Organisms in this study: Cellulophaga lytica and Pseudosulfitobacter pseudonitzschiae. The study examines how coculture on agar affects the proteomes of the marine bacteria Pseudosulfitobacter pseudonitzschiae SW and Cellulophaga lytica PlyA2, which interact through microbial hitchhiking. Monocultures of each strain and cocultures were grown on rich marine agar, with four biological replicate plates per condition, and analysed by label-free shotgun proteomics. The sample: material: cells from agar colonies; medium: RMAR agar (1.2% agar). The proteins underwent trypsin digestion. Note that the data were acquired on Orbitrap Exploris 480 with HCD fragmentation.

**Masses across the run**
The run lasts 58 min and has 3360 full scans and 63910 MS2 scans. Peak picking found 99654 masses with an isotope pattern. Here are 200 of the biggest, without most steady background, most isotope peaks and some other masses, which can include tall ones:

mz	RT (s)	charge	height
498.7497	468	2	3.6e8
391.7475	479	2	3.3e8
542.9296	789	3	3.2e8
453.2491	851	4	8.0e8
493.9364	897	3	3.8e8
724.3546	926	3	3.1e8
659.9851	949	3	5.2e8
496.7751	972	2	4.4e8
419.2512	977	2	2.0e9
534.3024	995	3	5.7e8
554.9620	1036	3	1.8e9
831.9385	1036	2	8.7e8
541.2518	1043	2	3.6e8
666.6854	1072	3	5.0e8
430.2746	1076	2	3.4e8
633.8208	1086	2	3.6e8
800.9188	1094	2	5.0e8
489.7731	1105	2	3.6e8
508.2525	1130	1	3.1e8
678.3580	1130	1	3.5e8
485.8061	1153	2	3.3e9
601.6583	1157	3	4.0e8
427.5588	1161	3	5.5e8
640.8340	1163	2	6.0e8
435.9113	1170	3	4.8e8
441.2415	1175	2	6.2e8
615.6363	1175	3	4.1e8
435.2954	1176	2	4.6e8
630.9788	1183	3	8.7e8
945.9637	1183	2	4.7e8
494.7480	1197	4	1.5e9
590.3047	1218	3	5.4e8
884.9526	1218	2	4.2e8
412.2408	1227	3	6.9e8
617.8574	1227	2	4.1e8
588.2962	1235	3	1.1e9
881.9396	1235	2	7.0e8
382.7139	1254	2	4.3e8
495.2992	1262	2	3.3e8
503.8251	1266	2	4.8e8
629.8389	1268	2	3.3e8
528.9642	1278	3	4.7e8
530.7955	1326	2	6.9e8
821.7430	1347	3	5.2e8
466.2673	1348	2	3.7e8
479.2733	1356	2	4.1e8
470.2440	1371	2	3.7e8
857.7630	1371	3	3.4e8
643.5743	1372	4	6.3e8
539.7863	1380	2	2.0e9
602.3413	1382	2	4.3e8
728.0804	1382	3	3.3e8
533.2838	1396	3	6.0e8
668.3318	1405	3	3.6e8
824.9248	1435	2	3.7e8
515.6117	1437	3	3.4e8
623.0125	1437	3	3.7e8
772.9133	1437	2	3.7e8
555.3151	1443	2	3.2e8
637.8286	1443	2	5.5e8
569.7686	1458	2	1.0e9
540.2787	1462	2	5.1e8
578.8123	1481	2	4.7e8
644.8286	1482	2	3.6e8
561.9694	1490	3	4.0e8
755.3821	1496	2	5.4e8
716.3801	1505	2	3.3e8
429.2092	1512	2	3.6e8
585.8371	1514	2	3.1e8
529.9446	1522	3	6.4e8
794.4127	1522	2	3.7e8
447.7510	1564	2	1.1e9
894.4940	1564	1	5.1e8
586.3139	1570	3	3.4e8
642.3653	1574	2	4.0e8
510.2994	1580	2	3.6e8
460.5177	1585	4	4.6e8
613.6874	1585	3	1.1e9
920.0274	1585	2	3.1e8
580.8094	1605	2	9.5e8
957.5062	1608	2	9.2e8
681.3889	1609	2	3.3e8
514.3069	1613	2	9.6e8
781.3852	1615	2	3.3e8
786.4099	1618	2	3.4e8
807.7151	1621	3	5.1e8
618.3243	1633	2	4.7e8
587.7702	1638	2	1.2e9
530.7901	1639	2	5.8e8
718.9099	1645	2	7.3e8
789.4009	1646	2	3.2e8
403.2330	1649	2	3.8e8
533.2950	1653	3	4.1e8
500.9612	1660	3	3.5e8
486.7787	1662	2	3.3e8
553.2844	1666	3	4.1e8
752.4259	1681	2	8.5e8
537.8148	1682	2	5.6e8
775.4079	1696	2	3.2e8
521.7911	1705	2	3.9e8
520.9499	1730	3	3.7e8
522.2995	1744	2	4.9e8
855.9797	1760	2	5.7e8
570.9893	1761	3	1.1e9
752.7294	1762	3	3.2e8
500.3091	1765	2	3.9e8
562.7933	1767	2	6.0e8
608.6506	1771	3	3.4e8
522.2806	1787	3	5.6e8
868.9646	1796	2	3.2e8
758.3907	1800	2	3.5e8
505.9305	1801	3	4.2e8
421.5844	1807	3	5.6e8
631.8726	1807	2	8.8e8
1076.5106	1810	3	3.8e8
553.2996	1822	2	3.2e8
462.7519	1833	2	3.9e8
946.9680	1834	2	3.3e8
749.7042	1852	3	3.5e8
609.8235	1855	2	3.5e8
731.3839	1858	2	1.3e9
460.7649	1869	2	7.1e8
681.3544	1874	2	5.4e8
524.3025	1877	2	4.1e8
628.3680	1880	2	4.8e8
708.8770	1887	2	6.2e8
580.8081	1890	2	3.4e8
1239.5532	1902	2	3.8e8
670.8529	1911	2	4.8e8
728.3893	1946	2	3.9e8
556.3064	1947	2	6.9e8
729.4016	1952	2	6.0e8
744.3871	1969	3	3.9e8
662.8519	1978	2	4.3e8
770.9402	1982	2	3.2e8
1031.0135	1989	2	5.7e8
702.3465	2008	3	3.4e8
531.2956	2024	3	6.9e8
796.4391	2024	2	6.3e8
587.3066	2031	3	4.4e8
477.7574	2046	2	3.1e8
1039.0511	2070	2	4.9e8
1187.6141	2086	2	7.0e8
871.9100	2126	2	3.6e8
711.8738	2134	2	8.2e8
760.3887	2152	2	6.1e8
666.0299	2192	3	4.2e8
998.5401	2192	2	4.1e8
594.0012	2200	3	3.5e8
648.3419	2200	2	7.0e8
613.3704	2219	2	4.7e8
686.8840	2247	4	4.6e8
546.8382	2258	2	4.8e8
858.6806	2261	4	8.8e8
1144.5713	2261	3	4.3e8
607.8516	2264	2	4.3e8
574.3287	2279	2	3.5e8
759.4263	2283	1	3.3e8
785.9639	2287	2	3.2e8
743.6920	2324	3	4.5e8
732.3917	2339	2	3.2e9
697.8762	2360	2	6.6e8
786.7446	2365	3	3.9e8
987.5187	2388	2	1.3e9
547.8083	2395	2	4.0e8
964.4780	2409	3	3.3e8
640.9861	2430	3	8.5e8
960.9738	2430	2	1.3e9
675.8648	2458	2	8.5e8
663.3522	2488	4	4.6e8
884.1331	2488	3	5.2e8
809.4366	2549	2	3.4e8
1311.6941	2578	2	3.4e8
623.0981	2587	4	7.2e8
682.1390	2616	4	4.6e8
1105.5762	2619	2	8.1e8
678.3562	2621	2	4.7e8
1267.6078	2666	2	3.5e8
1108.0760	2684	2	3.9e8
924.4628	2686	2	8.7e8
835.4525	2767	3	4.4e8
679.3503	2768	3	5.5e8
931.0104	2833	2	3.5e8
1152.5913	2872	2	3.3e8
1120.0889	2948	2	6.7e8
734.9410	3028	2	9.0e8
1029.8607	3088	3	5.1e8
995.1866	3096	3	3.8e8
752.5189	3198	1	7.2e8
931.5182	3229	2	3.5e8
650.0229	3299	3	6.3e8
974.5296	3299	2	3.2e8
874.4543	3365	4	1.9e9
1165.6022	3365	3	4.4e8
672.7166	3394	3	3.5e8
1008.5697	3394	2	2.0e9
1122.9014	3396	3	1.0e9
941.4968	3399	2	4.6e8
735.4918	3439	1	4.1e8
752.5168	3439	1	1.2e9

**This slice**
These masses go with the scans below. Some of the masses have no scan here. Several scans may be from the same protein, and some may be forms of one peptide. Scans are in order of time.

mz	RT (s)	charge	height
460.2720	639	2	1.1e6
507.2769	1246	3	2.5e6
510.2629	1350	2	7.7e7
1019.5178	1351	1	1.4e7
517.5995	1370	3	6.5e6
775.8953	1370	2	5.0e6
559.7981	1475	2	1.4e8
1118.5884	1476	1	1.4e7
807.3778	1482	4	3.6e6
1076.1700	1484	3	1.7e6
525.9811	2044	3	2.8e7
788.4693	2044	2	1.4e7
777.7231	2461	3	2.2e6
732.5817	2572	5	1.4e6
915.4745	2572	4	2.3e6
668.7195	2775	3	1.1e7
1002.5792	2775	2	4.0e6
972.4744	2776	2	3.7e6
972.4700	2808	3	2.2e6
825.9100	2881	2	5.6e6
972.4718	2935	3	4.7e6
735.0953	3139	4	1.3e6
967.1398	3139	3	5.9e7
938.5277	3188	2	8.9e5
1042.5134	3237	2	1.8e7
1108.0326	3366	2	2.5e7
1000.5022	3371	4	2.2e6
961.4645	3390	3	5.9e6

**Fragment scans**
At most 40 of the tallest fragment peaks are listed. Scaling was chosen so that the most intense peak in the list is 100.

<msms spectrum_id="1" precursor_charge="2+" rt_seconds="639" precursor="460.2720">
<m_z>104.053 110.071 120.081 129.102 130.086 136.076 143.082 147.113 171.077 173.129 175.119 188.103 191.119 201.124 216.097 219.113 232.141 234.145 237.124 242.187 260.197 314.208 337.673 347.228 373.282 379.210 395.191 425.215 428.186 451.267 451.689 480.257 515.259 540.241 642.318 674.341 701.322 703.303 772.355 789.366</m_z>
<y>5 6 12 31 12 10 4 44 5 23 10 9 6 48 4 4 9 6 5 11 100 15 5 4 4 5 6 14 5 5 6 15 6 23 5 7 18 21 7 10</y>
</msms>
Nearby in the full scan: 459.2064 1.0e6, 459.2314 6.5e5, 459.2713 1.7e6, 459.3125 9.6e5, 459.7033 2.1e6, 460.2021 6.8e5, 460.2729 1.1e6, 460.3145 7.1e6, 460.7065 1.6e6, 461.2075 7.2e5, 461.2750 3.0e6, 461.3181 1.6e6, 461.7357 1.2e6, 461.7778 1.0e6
Peak labels: nothing assigned
Proposed sequence: not identified

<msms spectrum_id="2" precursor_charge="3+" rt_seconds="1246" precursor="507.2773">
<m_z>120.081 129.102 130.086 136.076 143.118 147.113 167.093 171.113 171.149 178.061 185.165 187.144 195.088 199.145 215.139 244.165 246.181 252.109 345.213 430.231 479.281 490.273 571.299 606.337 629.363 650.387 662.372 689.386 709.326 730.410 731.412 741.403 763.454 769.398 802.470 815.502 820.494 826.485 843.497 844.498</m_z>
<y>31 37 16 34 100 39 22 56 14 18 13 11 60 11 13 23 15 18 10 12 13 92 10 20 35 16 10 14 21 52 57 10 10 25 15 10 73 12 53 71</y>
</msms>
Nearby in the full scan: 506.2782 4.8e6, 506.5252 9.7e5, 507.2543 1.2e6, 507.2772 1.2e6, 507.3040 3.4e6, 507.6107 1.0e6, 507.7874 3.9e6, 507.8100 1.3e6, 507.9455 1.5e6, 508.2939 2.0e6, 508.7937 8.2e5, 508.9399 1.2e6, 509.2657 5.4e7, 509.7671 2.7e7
Peak labels:
F immonium 120.081
y1-H2O+ 129.102
y1-NH3+ 130.086
y1+ 147.113
y8++ 430.231
b7-NH3+ 741.403
Proposed sequence: KLNSFAPNASETLK
Est. probability: 0.60
Likely co-fragmented peptide: GHGLGLAYVK [z=2] - b2+ 195.088, y2+ 246.181, b3+ 252.109, b7+ 606.337, y6+ 650.387, b8+ 769.398, y8+ 820.494

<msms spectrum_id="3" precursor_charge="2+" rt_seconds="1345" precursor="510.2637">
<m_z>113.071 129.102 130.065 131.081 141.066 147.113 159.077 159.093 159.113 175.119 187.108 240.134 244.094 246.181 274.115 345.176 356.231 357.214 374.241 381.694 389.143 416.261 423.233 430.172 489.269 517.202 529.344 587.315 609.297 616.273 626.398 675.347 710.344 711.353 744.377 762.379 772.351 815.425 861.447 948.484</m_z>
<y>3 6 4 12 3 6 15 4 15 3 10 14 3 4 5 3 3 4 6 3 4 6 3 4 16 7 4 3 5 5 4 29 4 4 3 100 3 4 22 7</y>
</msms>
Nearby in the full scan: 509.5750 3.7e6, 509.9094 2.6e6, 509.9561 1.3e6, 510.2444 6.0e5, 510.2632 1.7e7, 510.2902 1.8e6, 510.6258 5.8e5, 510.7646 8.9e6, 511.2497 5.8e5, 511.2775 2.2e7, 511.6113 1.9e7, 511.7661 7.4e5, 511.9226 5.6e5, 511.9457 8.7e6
Peak labels:
y1-H2O+ 129.102
a2+ 131.081
b2-H2O+ 141.066
y1+ 147.113
b2+ 159.077
W immonium 159.093
int. SV-CO 159.113
int. SV 187.108
b3-H2O+ 240.134
int. DQ 244.094
y2+ 246.181
b4+ 345.176
y3-H2O+ 356.231
y3-NH3+ 357.214
y3+ 374.241
y6++ 381.694
int. SWD 389.143
int. WDQ 430.172
y4+ 489.269
int. SWDQ 517.202
y5+ 675.347
y6-H2O+ 744.377
y6+ 762.379
y7+ 861.447
y8+ 948.484
Proposed sequence: ASVSWDQVK
Est. probability: 0.99

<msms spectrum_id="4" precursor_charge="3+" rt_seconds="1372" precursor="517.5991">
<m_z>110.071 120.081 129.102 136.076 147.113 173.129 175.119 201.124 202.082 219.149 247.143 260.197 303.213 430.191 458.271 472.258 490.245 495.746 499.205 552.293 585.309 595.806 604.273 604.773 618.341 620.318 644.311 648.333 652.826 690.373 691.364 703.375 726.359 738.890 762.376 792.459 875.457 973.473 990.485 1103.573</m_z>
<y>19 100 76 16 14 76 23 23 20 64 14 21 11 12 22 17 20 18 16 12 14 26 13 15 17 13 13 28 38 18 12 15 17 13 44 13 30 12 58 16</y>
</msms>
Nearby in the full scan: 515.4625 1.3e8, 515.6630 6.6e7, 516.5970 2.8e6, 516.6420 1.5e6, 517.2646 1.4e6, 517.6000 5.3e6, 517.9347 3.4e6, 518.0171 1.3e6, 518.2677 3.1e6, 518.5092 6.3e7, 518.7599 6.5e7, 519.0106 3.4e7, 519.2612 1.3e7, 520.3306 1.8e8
Peak labels:
F immonium 120.081
int. SL-CO 173.129
y1+ 175.119
int. SL 201.124
int. NS 202.082
a2+ 219.149
b2+ 247.143
y2+ 303.213
int. NSLD 430.191
y8++ 495.746
y9++ 552.293
y10++ 595.806
y11-NH3++ 644.311
y5+ 648.333
y11++ 652.826
y12++ 726.359
y6+ 762.376
y7+ 875.457
b9-NH3+ 973.473
b9+ 990.485
y9+ 1103.573
Proposed sequence: VFNSLDLNSEEKR
Est. probability: 0.99

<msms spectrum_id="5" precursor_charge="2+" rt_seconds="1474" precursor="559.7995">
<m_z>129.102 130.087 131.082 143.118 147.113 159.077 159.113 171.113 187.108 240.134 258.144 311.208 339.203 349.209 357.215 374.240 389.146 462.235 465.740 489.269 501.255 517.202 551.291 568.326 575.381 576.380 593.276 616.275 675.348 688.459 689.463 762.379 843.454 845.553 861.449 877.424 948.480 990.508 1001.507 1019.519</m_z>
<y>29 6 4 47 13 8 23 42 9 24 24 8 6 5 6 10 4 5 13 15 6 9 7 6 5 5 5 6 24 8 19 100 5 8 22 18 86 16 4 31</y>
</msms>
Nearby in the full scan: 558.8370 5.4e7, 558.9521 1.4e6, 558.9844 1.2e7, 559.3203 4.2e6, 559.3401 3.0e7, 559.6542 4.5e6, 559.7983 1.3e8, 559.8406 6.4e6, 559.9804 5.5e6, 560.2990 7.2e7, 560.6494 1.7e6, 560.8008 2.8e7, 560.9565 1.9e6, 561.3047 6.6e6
Compared with scan 3, the neutral mass is about 99.07 Da heavier. Shared peaks include scan 3's y1+, y3+, y4+, y5+, y6+, y7+ and y8+. Shifted by that mass: scan 3's b2+ to 258.144 (b3+ here).
Peak labels:
y1-H2O+ 129.102
y1-NH3+ 130.087
int. AS-CO 131.082
a2+ 143.118
y1+ 147.113
int. AS 159.077
int. SV-CO 159.113
b2+ 171.113
int. SV 187.108
b3-H2O+ 240.134
b3+ 258.144
b4-H2O+ 339.203
b4+ 357.215
y3+ 374.240
int. SWD 389.146
y8-H2O++ 465.740
y4+ 489.269
y9-H2O++ 501.255
int. SWDQ 517.202
y5+ 675.348
y6+ 762.379
y7+ 861.449
y8+ 948.480
y9-H2O+ 1001.507
y9+ 1019.519
Proposed sequence: VASVSWDQVK
Est. probability: 0.99
Likely co-fragmented peptide: KLGNIMWEK [z=2] - y3+ 462.235, y4+ 593.276, b7+ 843.454, y7+ 877.424, y8+ 990.508

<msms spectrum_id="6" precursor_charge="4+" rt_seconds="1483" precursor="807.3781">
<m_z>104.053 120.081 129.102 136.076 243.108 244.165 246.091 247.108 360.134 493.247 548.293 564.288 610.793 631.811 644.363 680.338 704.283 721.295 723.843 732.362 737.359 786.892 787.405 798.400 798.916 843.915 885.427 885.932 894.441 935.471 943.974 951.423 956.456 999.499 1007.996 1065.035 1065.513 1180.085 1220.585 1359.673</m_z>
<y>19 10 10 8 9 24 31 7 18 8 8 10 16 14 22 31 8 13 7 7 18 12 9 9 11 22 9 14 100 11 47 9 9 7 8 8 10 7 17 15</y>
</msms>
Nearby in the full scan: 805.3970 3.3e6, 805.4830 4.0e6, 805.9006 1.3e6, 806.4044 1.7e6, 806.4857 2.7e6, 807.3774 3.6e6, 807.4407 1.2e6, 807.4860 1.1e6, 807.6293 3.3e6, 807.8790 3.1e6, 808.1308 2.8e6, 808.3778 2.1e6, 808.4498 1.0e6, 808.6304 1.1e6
Peak labels:
M immonium 104.053
F immonium 120.081
y1-H2O+ 129.102
Y immonium 136.076
int. NQ 243.108
b2+ 246.091
b3+ 360.134
y11++ 631.811
y6+ 644.363
y12++ 680.338
b6+ 721.295
y13++ 737.359
y14++ 786.892
y15++ 843.915
y16-H2O++ 885.427
y16-NH3++ 885.932
y16++ 894.441
y17-NH3++ 935.471
y17++ 943.974
y25+++ 956.456
y18-NH3++ 999.499
y18++ 1007.996
y19++ 1065.035
y12+ 1359.673
Proposed sequence: MNNPTYFTENQVTNVNPHNEHTPIESAK
Est. probability: 0.99

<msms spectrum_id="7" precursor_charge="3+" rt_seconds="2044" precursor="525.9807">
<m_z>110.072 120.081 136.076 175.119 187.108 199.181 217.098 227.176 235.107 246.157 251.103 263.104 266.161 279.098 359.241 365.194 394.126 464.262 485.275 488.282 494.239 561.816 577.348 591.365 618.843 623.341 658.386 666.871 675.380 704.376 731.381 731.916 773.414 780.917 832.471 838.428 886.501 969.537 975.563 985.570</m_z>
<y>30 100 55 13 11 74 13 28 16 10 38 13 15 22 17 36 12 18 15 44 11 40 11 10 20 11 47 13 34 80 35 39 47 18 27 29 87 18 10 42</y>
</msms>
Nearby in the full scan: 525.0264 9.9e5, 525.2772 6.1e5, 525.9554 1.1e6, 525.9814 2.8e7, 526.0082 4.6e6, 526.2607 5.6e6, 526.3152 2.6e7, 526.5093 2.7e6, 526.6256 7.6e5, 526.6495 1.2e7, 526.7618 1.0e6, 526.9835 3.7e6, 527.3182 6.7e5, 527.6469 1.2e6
Peak labels:
H immonium 110.072
y1+ 175.119
a2+ 199.181
b2+ 227.176
y2+ 246.157
y3+ 359.241
int. INH 365.194
int. INHV 464.262
y4+ 488.282
y10++ 561.816
b5+ 591.365
y11++ 618.843
y6+ 658.386
y12-NH3++ 666.871
y12++ 675.380
y13++ 731.916
y7+ 773.414
y8+ 886.501
b9+ 975.563
y9+ 985.570
Proposed sequence: IIINHVLDGIEIAR
Est. probability: 0.99

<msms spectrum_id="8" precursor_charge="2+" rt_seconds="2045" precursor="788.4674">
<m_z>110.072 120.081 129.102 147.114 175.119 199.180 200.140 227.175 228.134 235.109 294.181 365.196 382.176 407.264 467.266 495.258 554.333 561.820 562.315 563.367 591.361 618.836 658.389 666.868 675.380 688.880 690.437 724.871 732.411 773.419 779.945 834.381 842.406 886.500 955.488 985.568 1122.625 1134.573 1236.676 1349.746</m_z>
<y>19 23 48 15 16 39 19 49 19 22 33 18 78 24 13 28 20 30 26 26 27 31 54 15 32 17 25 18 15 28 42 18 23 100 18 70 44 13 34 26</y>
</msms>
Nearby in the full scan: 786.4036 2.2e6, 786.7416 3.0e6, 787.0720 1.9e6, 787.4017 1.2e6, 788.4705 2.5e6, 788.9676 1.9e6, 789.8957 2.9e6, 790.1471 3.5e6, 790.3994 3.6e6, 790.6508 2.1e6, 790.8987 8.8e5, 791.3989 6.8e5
The same neutral mass as scan 7, at another charge and at about the same time. The peaks in common include scan 7's y1+, y6+, y7+, y8+, y9+, y10++, y11++ and y12++.
Peak labels:
H immonium 110.072
y1+ 175.119
a2+ 199.180
int. IN-CO 200.140
b2+ 227.175
int. IN 228.134
int. INH 365.196
y10++ 561.820
a5+ 563.367
b5+ 591.361
y11++ 618.836
y6+ 658.389
y12-NH3++ 666.868
y12++ 675.380
b6+ 690.437
y7+ 773.419
precursor-NH3++ 779.945
y8+ 886.500
y9+ 985.568
y10+ 1122.625
y11+ 1236.676
y12+ 1349.746
Proposed sequence: IIINHVLDGIEIAR
Est. probability: 0.99

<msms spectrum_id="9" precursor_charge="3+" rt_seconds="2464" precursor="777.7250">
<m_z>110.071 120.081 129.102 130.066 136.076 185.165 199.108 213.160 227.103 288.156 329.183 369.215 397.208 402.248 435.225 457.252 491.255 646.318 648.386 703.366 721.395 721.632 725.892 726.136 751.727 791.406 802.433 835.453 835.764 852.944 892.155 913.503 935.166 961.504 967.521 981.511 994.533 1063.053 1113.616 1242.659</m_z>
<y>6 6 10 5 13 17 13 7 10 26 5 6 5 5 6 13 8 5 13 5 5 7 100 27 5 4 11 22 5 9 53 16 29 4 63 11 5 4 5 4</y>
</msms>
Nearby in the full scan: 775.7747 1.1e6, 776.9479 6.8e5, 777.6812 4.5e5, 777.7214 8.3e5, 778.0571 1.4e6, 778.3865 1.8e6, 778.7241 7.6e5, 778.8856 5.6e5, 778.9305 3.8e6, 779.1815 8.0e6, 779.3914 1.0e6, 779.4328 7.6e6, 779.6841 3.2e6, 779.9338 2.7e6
Peak labels:
F immonium 120.081
y1-H2O+ 129.102
Y immonium 136.076
y8++ 491.255
y8+ 981.511
Proposed sequence: GKPWQYENLYAPFDFSIQK
Est. probability: 0.40

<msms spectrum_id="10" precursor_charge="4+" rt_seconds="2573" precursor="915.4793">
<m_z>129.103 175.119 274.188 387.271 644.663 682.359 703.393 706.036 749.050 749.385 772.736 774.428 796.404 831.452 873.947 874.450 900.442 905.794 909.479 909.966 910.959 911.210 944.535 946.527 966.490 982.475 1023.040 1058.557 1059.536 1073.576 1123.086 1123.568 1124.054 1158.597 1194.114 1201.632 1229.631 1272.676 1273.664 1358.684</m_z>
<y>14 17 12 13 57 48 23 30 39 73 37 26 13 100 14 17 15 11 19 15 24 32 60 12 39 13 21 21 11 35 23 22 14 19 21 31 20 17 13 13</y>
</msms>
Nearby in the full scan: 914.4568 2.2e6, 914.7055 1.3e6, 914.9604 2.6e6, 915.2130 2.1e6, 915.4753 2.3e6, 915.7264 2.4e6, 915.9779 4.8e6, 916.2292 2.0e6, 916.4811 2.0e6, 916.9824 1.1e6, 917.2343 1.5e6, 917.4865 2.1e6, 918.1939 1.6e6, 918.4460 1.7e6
Peak labels:
y1+ 175.119
y2+ 274.188
y3+ 387.271
b18+++ 644.663
b19+++ 682.359
y6+ 703.393
b20+++ 706.036
b21+++ 749.050
b21+++ isotope 749.385
b22+++ 772.736
y7+ 774.428
b23+++ 796.404
y8+ 831.452
b16++ 873.947
b16++ isotope 874.450
b26+++ 905.794
b17++ 909.479
precursor-H2O++++ 910.959
precursor-NH3++++ 911.210
y9+ 944.535
b18++ 966.490
b19++ 1023.040
b20++ 1058.557
y10+ 1073.576
b21++ 1123.086
b22++ 1158.597
b23++ 1194.114
y11+ 1201.632
b24++ 1229.631
y12+ 1272.676
Proposed sequence: ELSNKAPGTFHHSLQVANLAEAAAQEIGANAMLVR
Est. probability: 0.99

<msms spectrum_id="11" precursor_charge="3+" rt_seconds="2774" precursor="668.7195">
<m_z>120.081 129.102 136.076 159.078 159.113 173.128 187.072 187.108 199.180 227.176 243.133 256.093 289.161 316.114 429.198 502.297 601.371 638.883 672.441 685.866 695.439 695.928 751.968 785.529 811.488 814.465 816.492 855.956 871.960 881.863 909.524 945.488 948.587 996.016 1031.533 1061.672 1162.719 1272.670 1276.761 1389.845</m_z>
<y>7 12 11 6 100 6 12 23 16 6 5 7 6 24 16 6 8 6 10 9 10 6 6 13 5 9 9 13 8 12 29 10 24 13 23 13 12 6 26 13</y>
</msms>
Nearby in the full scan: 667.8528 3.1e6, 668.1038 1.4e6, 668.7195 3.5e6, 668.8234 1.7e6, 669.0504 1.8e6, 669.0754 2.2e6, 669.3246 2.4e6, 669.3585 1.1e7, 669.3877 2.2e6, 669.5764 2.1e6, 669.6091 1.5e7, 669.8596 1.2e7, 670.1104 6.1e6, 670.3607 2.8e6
Peak labels:
y1-H2O+ 129.102
Y immonium 136.076
int. GE-CO 159.078
a2+ 159.113
int. GE 187.072
b2+ 187.108
int. II-CO 199.180
int. II 227.176
int. EI 243.133
int. GEE 316.114
int. GEEI 429.198
y11++ 638.883
y6+ 672.441
y13++ 751.968
y7+ 785.529
y14++ 816.492
y16++ 909.524
y8+ 948.587
y9+ 1061.672
y10+ 1162.719
y11+ 1276.761
y12+ 1389.845
Proposed sequence: SVGEEIINTLYLNGIIKK
Est. probability: 0.99

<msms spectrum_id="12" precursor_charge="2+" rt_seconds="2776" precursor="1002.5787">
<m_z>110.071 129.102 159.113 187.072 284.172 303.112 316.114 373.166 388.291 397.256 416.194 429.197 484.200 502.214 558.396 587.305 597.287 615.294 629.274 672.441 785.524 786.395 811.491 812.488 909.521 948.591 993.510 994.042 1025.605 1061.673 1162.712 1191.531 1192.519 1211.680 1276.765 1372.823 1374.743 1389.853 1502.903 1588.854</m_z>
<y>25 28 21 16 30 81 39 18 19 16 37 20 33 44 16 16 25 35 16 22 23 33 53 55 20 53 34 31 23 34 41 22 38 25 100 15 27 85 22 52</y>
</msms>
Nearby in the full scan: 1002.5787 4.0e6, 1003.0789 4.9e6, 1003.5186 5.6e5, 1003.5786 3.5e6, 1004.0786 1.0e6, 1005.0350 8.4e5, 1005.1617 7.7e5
Same neutral mass as scan 11, in a different charge state and at about the same time. The peaks in common include that scan's y6+, y7+, y8+, y9+, y10+, y11+, y12+ and y16++.
Peak labels:
y1-H2O+ 129.102
a2+ 159.113
int. GE 187.072
int. GEE 316.114
b4+ 373.166
y3+ 388.291
int. GEEI 429.197
b5-H2O+ 484.200
b5+ 502.214
y5+ 558.396
a6+ 587.305
b6-H2O+ 597.287
b6+ 615.294
y6+ 672.441
y7+ 785.524
y16++ 909.521
y8+ 948.591
precursor-NH3++ 994.042
y9+ 1061.673
y10+ 1162.712
y11+ 1276.765
y12-NH3+ 1372.823
y12+ 1389.853
y13+ 1502.903
Proposed sequence: SVGEEIINTLYLNGIIKK
Est. probability: 0.99

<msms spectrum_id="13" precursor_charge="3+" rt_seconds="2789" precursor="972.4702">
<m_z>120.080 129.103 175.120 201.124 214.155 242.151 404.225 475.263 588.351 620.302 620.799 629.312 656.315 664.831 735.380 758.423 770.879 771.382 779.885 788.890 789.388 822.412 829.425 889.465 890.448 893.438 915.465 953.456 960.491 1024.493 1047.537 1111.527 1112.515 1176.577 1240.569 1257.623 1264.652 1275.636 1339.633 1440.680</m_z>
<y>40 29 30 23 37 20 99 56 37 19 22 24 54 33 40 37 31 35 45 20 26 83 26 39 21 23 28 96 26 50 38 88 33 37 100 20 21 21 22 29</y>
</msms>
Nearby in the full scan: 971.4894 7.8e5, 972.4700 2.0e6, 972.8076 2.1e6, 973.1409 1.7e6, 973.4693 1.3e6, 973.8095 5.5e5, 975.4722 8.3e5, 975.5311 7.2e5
Peak labels:
F immonium 120.080
y1+ 175.120
int. TV 201.124
a2+ 214.155
b2+ 242.151
y4+ 404.225
y5+ 475.263
y6+ 588.351
b11-H2O++ 620.302
y12++ 620.799
b11++ 629.312
b12-NH3++ 656.315
b12++ 664.831
y7+ 735.380
y8-CH4SO+ 758.423
b14-H2O++ 779.885
b14++ 788.890
b14++ isotope 789.388
y8+ 822.412
b15-H2O++ 829.425
b8+ 915.465
y9+ 953.456
y10-CH4SO+ 960.491
y10+ 1024.493
y11+ 1111.527
y12-CH4SO+ 1176.577
y12+ 1240.569
b11+ 1257.623
y13-CH4SO+ 1275.636
y13+ 1339.633
y14+ 1440.680
Proposed sequence: QIAEDKMVDLNAFTVESAMSM[+15.9949]IAGTAR
Est. probability: 0.99

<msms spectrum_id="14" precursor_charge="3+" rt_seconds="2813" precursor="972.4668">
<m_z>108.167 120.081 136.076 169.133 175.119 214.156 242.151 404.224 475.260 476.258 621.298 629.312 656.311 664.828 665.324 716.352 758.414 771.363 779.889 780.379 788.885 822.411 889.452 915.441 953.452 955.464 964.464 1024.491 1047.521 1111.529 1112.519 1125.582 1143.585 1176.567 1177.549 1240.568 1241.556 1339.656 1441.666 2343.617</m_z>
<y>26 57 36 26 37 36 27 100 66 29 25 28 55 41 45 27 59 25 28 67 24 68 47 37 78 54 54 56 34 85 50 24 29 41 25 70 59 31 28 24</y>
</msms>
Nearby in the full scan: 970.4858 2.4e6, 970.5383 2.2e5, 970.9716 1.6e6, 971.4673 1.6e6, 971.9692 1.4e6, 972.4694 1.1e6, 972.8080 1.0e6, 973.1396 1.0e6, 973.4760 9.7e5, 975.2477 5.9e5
Same precursor as scan 13 and at about the same time. Recurring here: scan 13's y1+, y4+, y5+, y8+, y9+, y10+, y11+ and y12+.
Peak labels:
F immonium 120.081
y1+ 175.119
a2+ 214.156
b2+ 242.151
y4+ 404.224
y5+ 475.260
b11++ 629.312
b12-NH3++ 656.311
b12++ 664.828
b12++ isotope 665.324
y8-CH4SO+ 758.414
b14-H2O++ 779.889
b14-NH3++ 780.379
b14++ 788.885
y8+ 822.411
y9-CH4SO+ 889.452
y9+ 953.452
y10+ 1024.491
y11-CH4SO+ 1047.521
y11+ 1111.529
b10+ 1143.585
y12-CH4SO+ 1176.567
y12+ 1240.568
Proposed sequence: QIAEDKMVDLNAFTVESAMSM[+15.9949]IAGTAR
Est. probability: 0.90

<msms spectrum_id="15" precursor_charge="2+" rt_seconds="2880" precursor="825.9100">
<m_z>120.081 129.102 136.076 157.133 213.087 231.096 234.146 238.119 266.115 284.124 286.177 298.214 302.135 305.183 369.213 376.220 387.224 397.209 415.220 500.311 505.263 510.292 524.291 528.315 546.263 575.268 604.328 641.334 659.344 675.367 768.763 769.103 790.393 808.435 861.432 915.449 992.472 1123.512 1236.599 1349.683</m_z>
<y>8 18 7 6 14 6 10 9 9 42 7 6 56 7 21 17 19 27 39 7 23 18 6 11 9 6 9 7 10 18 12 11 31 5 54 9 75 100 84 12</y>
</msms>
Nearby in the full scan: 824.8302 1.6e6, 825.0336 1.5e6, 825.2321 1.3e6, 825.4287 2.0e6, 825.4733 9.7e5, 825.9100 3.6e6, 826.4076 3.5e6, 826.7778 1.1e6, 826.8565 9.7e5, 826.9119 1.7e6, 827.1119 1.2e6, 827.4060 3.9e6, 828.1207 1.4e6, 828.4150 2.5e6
Peak labels:
y1-H2O+ 129.102
b2-H2O+ 213.087
b2+ 231.096
y2+ 234.146
b3-H2O+ 284.124
int. TAI 286.177
int. AIL 298.214
b3+ 302.135
y3+ 305.183
y4+ 376.220
a4+ 387.224
b4-H2O+ 397.209
b4+ 415.220
y5+ 505.263
b5-H2O+ 510.292
y6+ 604.328
b6-H2O+ 641.334
b6+ 659.344
y7+ 675.367
b7+ 790.393
y10+ 992.472
y11+ 1123.512
y12+ 1236.599
y13+ 1349.683
Proposed sequence: ETAILMMADAVEAASK
Est. probability: 0.99

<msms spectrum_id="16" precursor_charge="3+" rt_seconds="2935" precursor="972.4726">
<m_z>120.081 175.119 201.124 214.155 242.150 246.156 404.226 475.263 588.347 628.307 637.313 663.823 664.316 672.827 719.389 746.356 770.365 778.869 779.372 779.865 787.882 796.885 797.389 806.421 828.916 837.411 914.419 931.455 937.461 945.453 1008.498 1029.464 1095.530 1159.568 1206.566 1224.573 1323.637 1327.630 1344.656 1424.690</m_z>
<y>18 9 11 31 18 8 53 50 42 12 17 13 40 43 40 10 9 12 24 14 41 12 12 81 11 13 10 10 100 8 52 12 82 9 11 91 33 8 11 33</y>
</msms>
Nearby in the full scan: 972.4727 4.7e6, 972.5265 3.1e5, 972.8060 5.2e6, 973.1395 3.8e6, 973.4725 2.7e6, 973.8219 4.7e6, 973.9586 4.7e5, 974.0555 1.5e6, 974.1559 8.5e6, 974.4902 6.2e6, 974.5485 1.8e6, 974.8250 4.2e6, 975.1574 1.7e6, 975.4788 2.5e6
Same precursor as scan 13, but 2 min later. A modification may sit on another residue here, which would move the fragments between the two sites. Recurring here: that scan's b2+, y1+, y4+, y5+ and y6+.
Peak labels:
F immonium 120.081
y1+ 175.119
int. TV 201.124
a2+ 214.155
b2+ 242.150
y2+ 246.156
y4+ 404.226
y5+ 475.263
y6+ 588.347
b11-H2O++ 628.307
b11++ 637.313
b12-H2O++ 663.823
b12-NH3++ 664.316
b12++ 672.827
y7+ 719.389
b13++ 746.356
b14-H2O++ 787.882
b14++ 796.885
b14++ isotope 797.389
y8+ 806.421
b15-H2O++ 837.411
b8+ 931.455
y9+ 937.461
b17-H2O++ 945.453
y10+ 1008.498
b9-NH3+ 1029.464
y11+ 1095.530
b10+ 1159.568
y12-H2O+ 1206.566
y12+ 1224.573
y13+ 1323.637
b12-NH3+ 1327.630
b12+ 1344.656
y14+ 1424.690
Proposed sequence: QIAEDKM[+15.9949]VDLNAFTVESAMSMIAGTAR
Est. probability: 0.99

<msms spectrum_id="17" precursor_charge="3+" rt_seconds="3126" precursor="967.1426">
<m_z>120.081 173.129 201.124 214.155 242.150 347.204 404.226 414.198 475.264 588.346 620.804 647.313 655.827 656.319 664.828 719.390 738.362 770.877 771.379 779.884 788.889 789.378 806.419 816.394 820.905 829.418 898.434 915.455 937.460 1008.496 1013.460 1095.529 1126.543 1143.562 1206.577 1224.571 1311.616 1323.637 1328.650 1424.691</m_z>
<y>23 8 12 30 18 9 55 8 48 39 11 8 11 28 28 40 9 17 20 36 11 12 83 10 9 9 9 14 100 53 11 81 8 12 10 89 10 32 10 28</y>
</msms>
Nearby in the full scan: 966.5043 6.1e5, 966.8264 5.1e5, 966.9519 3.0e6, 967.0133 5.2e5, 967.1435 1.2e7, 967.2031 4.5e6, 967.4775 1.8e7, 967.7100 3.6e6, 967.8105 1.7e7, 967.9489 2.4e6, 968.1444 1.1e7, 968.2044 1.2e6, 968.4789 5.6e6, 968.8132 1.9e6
Compared with scan 14, this peptide measures about 15.97 Da lighter. Recurring here: that scan's b2+, b10+, b12++, b14++, y4+ and y5+. Shifted by that mass: that scan's y9+ to 937.460, y10+ to 1008.496, y12+ to 1224.571.
Peak labels:
F immonium 120.081
int. TV-CO 173.129
int. TV 201.124
a2+ 214.155
b2+ 242.150
y3+ 347.204
y4+ 404.226
int. DLNA 414.198
y5+ 475.264
y6+ 588.346
b11-NH3++ 620.804
b12-H2O++ 655.827
b12-NH3++ 656.319
b12++ 664.828
y7+ 719.390
b13++ 738.362
b14-H2O++ 779.884
b14++ 788.889
y8+ 806.419
b7+ 816.394
b15-H2O++ 829.418
b8-NH3+ 898.434
b8+ 915.455
y9+ 937.460
y10+ 1008.496
b9-NH3+ 1013.460
y11+ 1095.529
b10-NH3+ 1126.543
b10+ 1143.562
y12+ 1224.571
b12-NH3+ 1311.616
y13+ 1323.637
b12+ 1328.650
y14+ 1424.691
Proposed sequence: QIAEDKMVDLNAFTVESAMSMIAGTAR
Est. probability: 0.99

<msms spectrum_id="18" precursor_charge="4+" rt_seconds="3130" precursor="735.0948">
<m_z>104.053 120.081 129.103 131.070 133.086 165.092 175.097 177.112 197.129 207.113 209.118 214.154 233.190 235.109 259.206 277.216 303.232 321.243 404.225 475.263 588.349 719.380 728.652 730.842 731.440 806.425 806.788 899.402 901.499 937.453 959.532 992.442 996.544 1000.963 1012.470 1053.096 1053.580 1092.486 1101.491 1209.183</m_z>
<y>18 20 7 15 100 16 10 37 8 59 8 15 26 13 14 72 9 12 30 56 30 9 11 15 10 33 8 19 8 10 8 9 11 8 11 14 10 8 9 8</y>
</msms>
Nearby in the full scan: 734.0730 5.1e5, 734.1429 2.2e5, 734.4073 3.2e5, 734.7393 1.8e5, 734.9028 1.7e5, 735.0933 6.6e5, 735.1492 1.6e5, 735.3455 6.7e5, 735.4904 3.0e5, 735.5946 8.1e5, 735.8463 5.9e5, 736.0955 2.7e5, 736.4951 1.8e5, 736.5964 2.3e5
Peak labels:
M immonium 104.053
F immonium 120.081
a2+ 214.154
y4+ 404.225
y5+ 475.263
y6+ 588.349
y7+ 719.380
precursor-NH3++++ 730.842
y8+ 806.425
y25+++ 899.402
y9+ 937.453
b18-NH3++ 992.442
b18++ 1000.963
b9-H2O+ 1012.470
b20-NH3++ 1101.491
Proposed sequence: QIAEDKMVDLNAFTVESAMSMIAGTAR plus a calcium ion in place of two protons (+37.947 Da), site not determined
Est. probability: 0.40

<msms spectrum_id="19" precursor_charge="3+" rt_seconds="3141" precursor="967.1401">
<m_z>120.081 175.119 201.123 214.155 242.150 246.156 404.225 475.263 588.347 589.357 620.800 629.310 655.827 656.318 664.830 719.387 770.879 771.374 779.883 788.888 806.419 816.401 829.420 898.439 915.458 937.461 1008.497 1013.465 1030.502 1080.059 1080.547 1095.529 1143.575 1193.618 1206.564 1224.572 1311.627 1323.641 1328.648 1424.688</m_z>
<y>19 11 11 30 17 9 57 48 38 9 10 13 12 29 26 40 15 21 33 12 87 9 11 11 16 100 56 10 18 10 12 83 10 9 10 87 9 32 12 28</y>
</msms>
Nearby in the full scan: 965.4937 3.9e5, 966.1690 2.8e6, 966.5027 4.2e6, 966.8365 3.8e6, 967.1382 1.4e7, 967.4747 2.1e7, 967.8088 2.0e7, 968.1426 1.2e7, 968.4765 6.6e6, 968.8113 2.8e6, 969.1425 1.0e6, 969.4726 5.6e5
Same precursor as scan 17 and at about the same time. Shared peaks include scan 17's y7+, y8+, y9+, y10+, y11+, y12+, y13+ and y14+.
Peak labels:
F immonium 120.081
y1+ 175.119
int. TV 201.123
a2+ 214.155
b2+ 242.150
y2+ 246.156
y4+ 404.225
y5+ 475.263
y6+ 588.347
b11-NH3++ 620.800
b11++ 629.310
b12-H2O++ 655.827
b12-NH3++ 656.318
b12++ 664.830
y7+ 719.387
b14-H2O++ 779.883
b14++ 788.888
y8+ 806.419
b15-H2O++ 829.420
b8-NH3+ 898.439
b8+ 915.458
y9+ 937.461
y10+ 1008.497
b9-NH3+ 1013.465
y11+ 1095.529
b10+ 1143.575
y12-H2O+ 1206.564
y12+ 1224.572
b12-NH3+ 1311.627
y13+ 1323.641
b12+ 1328.648
y14+ 1424.688
Proposed sequence: QIAEDKMVDLNAFTVESAMSMIAGTAR
Est. probability: 0.99

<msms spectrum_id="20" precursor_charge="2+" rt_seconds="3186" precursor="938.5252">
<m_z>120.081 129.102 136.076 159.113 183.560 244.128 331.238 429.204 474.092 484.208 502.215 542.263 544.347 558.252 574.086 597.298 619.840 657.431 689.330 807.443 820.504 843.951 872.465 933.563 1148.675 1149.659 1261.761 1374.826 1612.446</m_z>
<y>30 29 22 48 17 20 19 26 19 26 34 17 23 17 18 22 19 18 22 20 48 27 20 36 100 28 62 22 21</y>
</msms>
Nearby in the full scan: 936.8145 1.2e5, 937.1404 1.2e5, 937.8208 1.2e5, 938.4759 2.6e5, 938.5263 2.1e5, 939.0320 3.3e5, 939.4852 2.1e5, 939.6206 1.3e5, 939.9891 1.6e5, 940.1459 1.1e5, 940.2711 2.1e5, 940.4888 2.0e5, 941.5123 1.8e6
Relative to scan 11, this peptide measures about 128.10 Da lighter. Moved by the same mass: scan 11's y6+ to 544.347 (y5+ here), y7+ to 657.431 (y6+ here), y8+ to 820.504 (y7+ here), y9+ to 933.563 (y8+ here), y11+ to 1148.675 (y10+ here).
Peak labels:
y1-H2O+ 129.102
Y immonium 136.076
a2+ 159.113
b3+ 244.128
b5-H2O+ 484.208
b5+ 502.215
y5+ 544.347
b6-H2O+ 597.298
y6+ 657.431
y7+ 820.504
y8+ 933.563
y10+ 1148.675
y11+ 1261.761
y12+ 1374.826
Proposed sequence: SVGEEIINTLYLNGIIK
Est. probability: 0.99

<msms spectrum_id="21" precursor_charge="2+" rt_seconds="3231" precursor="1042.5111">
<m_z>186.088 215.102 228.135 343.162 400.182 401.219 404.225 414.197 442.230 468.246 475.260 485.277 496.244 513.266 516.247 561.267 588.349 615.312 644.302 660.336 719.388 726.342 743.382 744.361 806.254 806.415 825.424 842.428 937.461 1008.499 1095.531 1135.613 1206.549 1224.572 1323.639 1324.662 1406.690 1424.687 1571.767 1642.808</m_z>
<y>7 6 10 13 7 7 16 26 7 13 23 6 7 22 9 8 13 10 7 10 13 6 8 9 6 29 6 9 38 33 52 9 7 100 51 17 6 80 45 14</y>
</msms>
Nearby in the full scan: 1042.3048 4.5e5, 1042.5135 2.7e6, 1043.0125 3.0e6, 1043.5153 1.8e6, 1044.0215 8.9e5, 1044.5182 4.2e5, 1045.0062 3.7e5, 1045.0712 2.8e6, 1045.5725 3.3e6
Compared with scan 19, this peptide measures about 815.39 Da lighter. The peaks in common include scan 19's y7+, y8+, y9+, y10+, y11+, y12+, y13+ and y14+. Shifted by that mass: scan 19's b12+ to 513.266 (b5+ here).
Peak labels:
int. NA 186.088
b2+ 215.102
int. LN 228.135
int. DLN 343.162
y4+ 404.225
int. DLNA 414.197
b4+ 442.230
y5+ 475.260
b5-NH3+ 496.244
b5+ 513.266
y6+ 588.349
b6+ 660.336
y7+ 719.388
b7-H2O+ 743.382
b7-NH3+ 744.361
y8+ 806.415
y9+ 937.461
y10+ 1008.499
y11+ 1095.531
y12-H2O+ 1206.549
y12+ 1224.572
y13+ 1323.639
y14-H2O+ 1406.690
y14+ 1424.687
y15+ 1571.767
y16+ 1642.808
Proposed sequence: VDLNAFTVESAMSMIAGTAR
Est. probability: 0.99

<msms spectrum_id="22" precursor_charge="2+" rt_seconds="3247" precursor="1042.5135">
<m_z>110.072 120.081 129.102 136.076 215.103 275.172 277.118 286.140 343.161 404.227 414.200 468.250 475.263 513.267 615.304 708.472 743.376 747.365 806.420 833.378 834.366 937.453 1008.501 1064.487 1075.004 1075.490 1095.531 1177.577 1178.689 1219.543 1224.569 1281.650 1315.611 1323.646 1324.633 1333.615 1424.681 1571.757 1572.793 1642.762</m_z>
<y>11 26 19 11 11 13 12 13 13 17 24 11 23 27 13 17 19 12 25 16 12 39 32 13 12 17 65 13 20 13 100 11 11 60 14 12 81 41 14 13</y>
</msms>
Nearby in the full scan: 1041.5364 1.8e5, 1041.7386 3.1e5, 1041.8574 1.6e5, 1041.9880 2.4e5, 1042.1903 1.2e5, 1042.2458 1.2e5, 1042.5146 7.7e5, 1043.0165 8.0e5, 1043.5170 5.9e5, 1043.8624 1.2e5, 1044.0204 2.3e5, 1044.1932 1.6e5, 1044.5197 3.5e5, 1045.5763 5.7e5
The same precursor as scan 21 and at about the same time. Shared peaks include that scan's y8+, y9+, y10+, y11+, y12+, y13+, y14+ and y15+.
Peak labels:
F immonium 120.081
b2+ 215.103
int. DLN 343.161
y4+ 404.227
int. DLNA 414.200
y5+ 475.263
b5+ 513.267
b7-H2O+ 743.376
y8+ 806.420
y9+ 937.453
y10+ 1008.501
y11+ 1095.531
y12+ 1224.569
y13+ 1323.646
y14+ 1424.681
y15+ 1571.757
Proposed sequence: VDLNAFTVESAMSMIAGTAR
Est. probability: 0.99

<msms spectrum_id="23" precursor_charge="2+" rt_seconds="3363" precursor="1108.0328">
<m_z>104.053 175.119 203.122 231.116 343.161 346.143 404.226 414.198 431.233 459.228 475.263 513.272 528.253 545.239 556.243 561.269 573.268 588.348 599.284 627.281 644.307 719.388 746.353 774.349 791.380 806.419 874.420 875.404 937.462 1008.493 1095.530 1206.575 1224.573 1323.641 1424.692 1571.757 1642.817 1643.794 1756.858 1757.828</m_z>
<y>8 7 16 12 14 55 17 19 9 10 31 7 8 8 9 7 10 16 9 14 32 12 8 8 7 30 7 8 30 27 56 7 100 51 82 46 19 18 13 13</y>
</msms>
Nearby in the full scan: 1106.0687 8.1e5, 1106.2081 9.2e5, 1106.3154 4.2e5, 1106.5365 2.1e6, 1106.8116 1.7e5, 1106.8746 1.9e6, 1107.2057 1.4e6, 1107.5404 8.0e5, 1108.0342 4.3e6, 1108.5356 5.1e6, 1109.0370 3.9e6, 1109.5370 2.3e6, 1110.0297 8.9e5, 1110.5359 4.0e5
Against scan 22, the neutral mass is about 131.04 Da heavier. Recurring here: scan 22's y8+, y9+, y10+, y11+, y12+, y13+, y14+ and y15+. Moved by the same mass: scan 22's b2+ to 346.143 (b3+ here), b5+ to 644.307 (b6+ here).
Peak labels:
M immonium 104.053
y1+ 175.119
a2+ 203.122
b2+ 231.116
int. DLN 343.161
b3+ 346.143
y4+ 404.226
int. DLNA 414.198
a4+ 431.233
b4+ 459.228
y5+ 475.263
b5-NH3+ 556.243
b5+ 573.268
y6+ 588.348
b6-NH3+ 627.281
b6+ 644.307
y7+ 719.388
b7-NH3+ 774.349
b7+ 791.380
y8+ 806.419
b8-H2O+ 874.420
b8-NH3+ 875.404
y9+ 937.462
y10+ 1008.493
y11+ 1095.530
y12+ 1224.573
y13+ 1323.641
y14+ 1424.692
y15+ 1571.757
Proposed sequence: MVDLNAFTVESAMSMIAGTAR
Est. probability: 0.99

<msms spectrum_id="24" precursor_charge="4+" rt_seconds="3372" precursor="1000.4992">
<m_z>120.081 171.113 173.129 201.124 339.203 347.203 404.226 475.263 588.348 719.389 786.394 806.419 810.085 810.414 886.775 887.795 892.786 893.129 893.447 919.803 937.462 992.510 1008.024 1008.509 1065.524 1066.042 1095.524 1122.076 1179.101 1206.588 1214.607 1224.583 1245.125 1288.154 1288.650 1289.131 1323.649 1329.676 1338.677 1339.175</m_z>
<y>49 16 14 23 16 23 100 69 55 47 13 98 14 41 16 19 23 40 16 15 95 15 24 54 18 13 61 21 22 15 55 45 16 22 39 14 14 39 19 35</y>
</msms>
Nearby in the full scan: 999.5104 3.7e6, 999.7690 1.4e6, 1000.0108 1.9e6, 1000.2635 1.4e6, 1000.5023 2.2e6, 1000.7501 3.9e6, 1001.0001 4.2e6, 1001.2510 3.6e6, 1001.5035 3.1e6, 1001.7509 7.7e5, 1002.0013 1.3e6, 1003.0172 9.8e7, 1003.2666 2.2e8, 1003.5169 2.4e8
Relative to scan 17, the neutral mass is about 1099.56 Da heavier. The peaks in common include that scan's y6+, y7+, y8+, y9+, y10+, y11+, y12+ and y13+. Moved by the same mass, divided by the ion's charge: that scan's b12++ to 1214.607 (b22++ here), b13++ to 1288.154 (b23++ here), b14++ to 1338.677 (b24++ here).
Peak labels:
F immonium 120.081
b2+ 171.113
int. TV-CO 173.129
int. TV 201.124
b4-H2O+ 339.203
y3+ 347.203
y4+ 404.226
y5+ 475.263
y6+ 588.348
y7+ 719.389
y15++ 786.394
y8+ 806.419
b22+++ 810.085
b24+++ 892.786
y9+ 937.462
b18++ 1008.024
y10+ 1008.509
b19++ 1065.524
y11+ 1095.524
b20++ 1122.076
b21++ 1179.101
b22++ 1214.607
y12+ 1224.583
b23++ 1288.154
b23++ isotope 1288.650
y13+ 1323.649
b24-H2O++ 1329.676
b24++ 1338.677
b24++ isotope 1339.175
Proposed sequence: VASVSWDQVKQIAEDKMVDLNAFTVESAMSMIAGTAR
Est. probability: 0.99

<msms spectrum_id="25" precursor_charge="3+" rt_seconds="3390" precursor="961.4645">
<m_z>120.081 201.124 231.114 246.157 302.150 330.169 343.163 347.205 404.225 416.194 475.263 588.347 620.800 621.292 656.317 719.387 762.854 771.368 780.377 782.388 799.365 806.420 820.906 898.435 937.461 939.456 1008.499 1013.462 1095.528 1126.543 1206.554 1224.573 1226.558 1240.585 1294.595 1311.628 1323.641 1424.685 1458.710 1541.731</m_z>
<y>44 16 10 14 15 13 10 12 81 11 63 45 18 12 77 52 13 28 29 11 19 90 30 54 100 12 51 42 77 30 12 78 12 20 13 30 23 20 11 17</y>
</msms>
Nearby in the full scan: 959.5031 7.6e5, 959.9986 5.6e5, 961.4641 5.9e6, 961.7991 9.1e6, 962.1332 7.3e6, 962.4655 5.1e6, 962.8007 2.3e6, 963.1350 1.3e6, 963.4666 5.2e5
Relative to scan 19, this peptide measures about 17.03 Da lighter. Shared peaks include that scan's y7+, y8+, y9+, y10+, y11+, y12+, y13+ and y14+. Shifted by that mass, divided by the ion's charge: that scan's b8+ to 898.435, b10+ to 1126.543, b11++ to 620.800, b12+ to 1311.628, b12++ to 656.317.
Peak labels:
F immonium 120.081
int. TV 201.124
y2+ 246.157
int. TVE 330.169
int. DLN 343.163
y3+ 347.205
y4+ 404.225
y5+ 475.263
y6+ 588.347
b11++ 620.800
b12++ 656.317
y7+ 719.387
b14-H2O++ 771.368
b14++ 780.377
b7+ 799.365
y8+ 806.420
b15-H2O++ 820.906
b8+ 898.435
y9+ 937.461
y10+ 1008.499
b9+ 1013.462
y11+ 1095.528
b10+ 1126.543
y12-H2O+ 1206.554
y12+ 1224.573
b11+ 1240.585
b12-NH3+ 1294.595
b12+ 1311.628
y13+ 1323.641
y14+ 1424.685
b14-H2O+ 1541.731
Proposed sequence: [-17.0265]-QIAEDKMVDLNAFTVESAMSMIAGTAR
Est. probability: 0.99

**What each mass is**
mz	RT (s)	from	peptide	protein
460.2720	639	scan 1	unlabelled	-
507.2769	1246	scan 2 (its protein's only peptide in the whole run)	KLNSFAPNASETLK (uncertain)	Glutamyl-tRNA synthetase (F0RBV8), if the peptide is right (rests on one peptide)
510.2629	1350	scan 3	ASVSWDQVK	rplK
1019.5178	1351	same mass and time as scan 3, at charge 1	ASVSWDQVK	rplK
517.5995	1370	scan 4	VFNSLDLNSEEKR	7TM receptor with intracellular metal dependent phosphohydrolase (F0RHG9)
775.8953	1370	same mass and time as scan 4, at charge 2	VFNSLDLNSEEKR	7TM receptor with intracellular metal dependent phosphohydrolase (F0RHG9)
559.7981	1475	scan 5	VASVSWDQVK	rplK
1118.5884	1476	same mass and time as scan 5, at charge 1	VASVSWDQVK	rplK
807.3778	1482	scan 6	MNNPTYFTENQVTNVNPHNEHTPIESAK	7TM receptor with intracellular metal dependent phosphohydrolase (F0RHG9)
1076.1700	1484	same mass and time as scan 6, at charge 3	MNNPTYFTENQVTNVNPHNEHTPIESAK	7TM receptor with intracellular metal dependent phosphohydrolase (F0RHG9)
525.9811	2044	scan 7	IIINHVLDGIEIAR	7TM receptor with intracellular metal dependent phosphohydrolase (F0RHG9)
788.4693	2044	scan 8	IIINHVLDGIEIAR	7TM receptor with intracellular metal dependent phosphohydrolase (F0RHG9)
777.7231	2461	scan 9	GKPWQYENLYAPFDFSIQK (only a guess)	7TM receptor with intracellular metal dependent phosphohydrolase (F0RHG9), if the peptide is right
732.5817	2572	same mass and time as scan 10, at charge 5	ELSNKAPGTFHHSLQVANLAEAAAQEIGANAMLVR	7TM receptor with intracellular metal dependent phosphohydrolase (F0RHG9)
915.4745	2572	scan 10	ELSNKAPGTFHHSLQVANLAEAAAQEIGANAMLVR	7TM receptor with intracellular metal dependent phosphohydrolase (F0RHG9)
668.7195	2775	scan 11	SVGEEIINTLYLNGIIKK	7TM receptor with intracellular metal dependent phosphohydrolase (F0RHG9)
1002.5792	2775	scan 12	SVGEEIINTLYLNGIIKK	7TM receptor with intracellular metal dependent phosphohydrolase (F0RHG9)
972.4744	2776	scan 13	QIAEDKMVDLNAFTVESAMSM[+15.9949]IAGTAR	rplK
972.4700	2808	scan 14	QIAEDKMVDLNAFTVESAMSM[+15.9949]IAGTAR	rplK
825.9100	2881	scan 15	ETAILMMADAVEAASK	7TM receptor with intracellular metal dependent phosphohydrolase (F0RHG9)
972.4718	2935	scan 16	QIAEDKM[+15.9949]VDLNAFTVESAMSMIAGTAR	rplK
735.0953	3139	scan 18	QIAEDKMVDLNAFTVESAMSMIAGTAR, carrying a calcium ion in place of two protons (+37.947 Da) at an undetermined site (only a guess)	rplK, if the peptide is right
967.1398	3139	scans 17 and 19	QIAEDKMVDLNAFTVESAMSMIAGTAR	rplK
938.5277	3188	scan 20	SVGEEIINTLYLNGIIK	7TM receptor with intracellular metal dependent phosphohydrolase (F0RHG9)
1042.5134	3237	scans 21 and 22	VDLNAFTVESAMSMIAGTAR	rplK
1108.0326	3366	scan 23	MVDLNAFTVESAMSMIAGTAR	rplK
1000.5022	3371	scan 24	VASVSWDQVKQIAEDKMVDLNAFTVESAMSMIAGTAR	rplK
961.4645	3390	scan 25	[-17.0265]-QIAEDKMVDLNAFTVESAMSMIAGTAR	rplK

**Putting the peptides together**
- Scans 3, 5, 13, 14, 16, 17, 19, 21, 22, 23, 24 and 25: 6 peptides of Large ribosomal subunit protein uL11 (rplK, F0RA34). These scans cover residues 97-133 of its 145 residues. Scan 18 may belong here too.
- Scans 4, 6, 7, 8, 10, 11, 12, 15 and 20: 7 peptides of 7TM receptor with intracellular metal dependent phosphohydrolase (Celly_2418, F0RHG9). These scans cover residues 100-112, 116-133, 466-500, 511-552 and 603-618 of its 678 residues. Scan 9 may belong here too.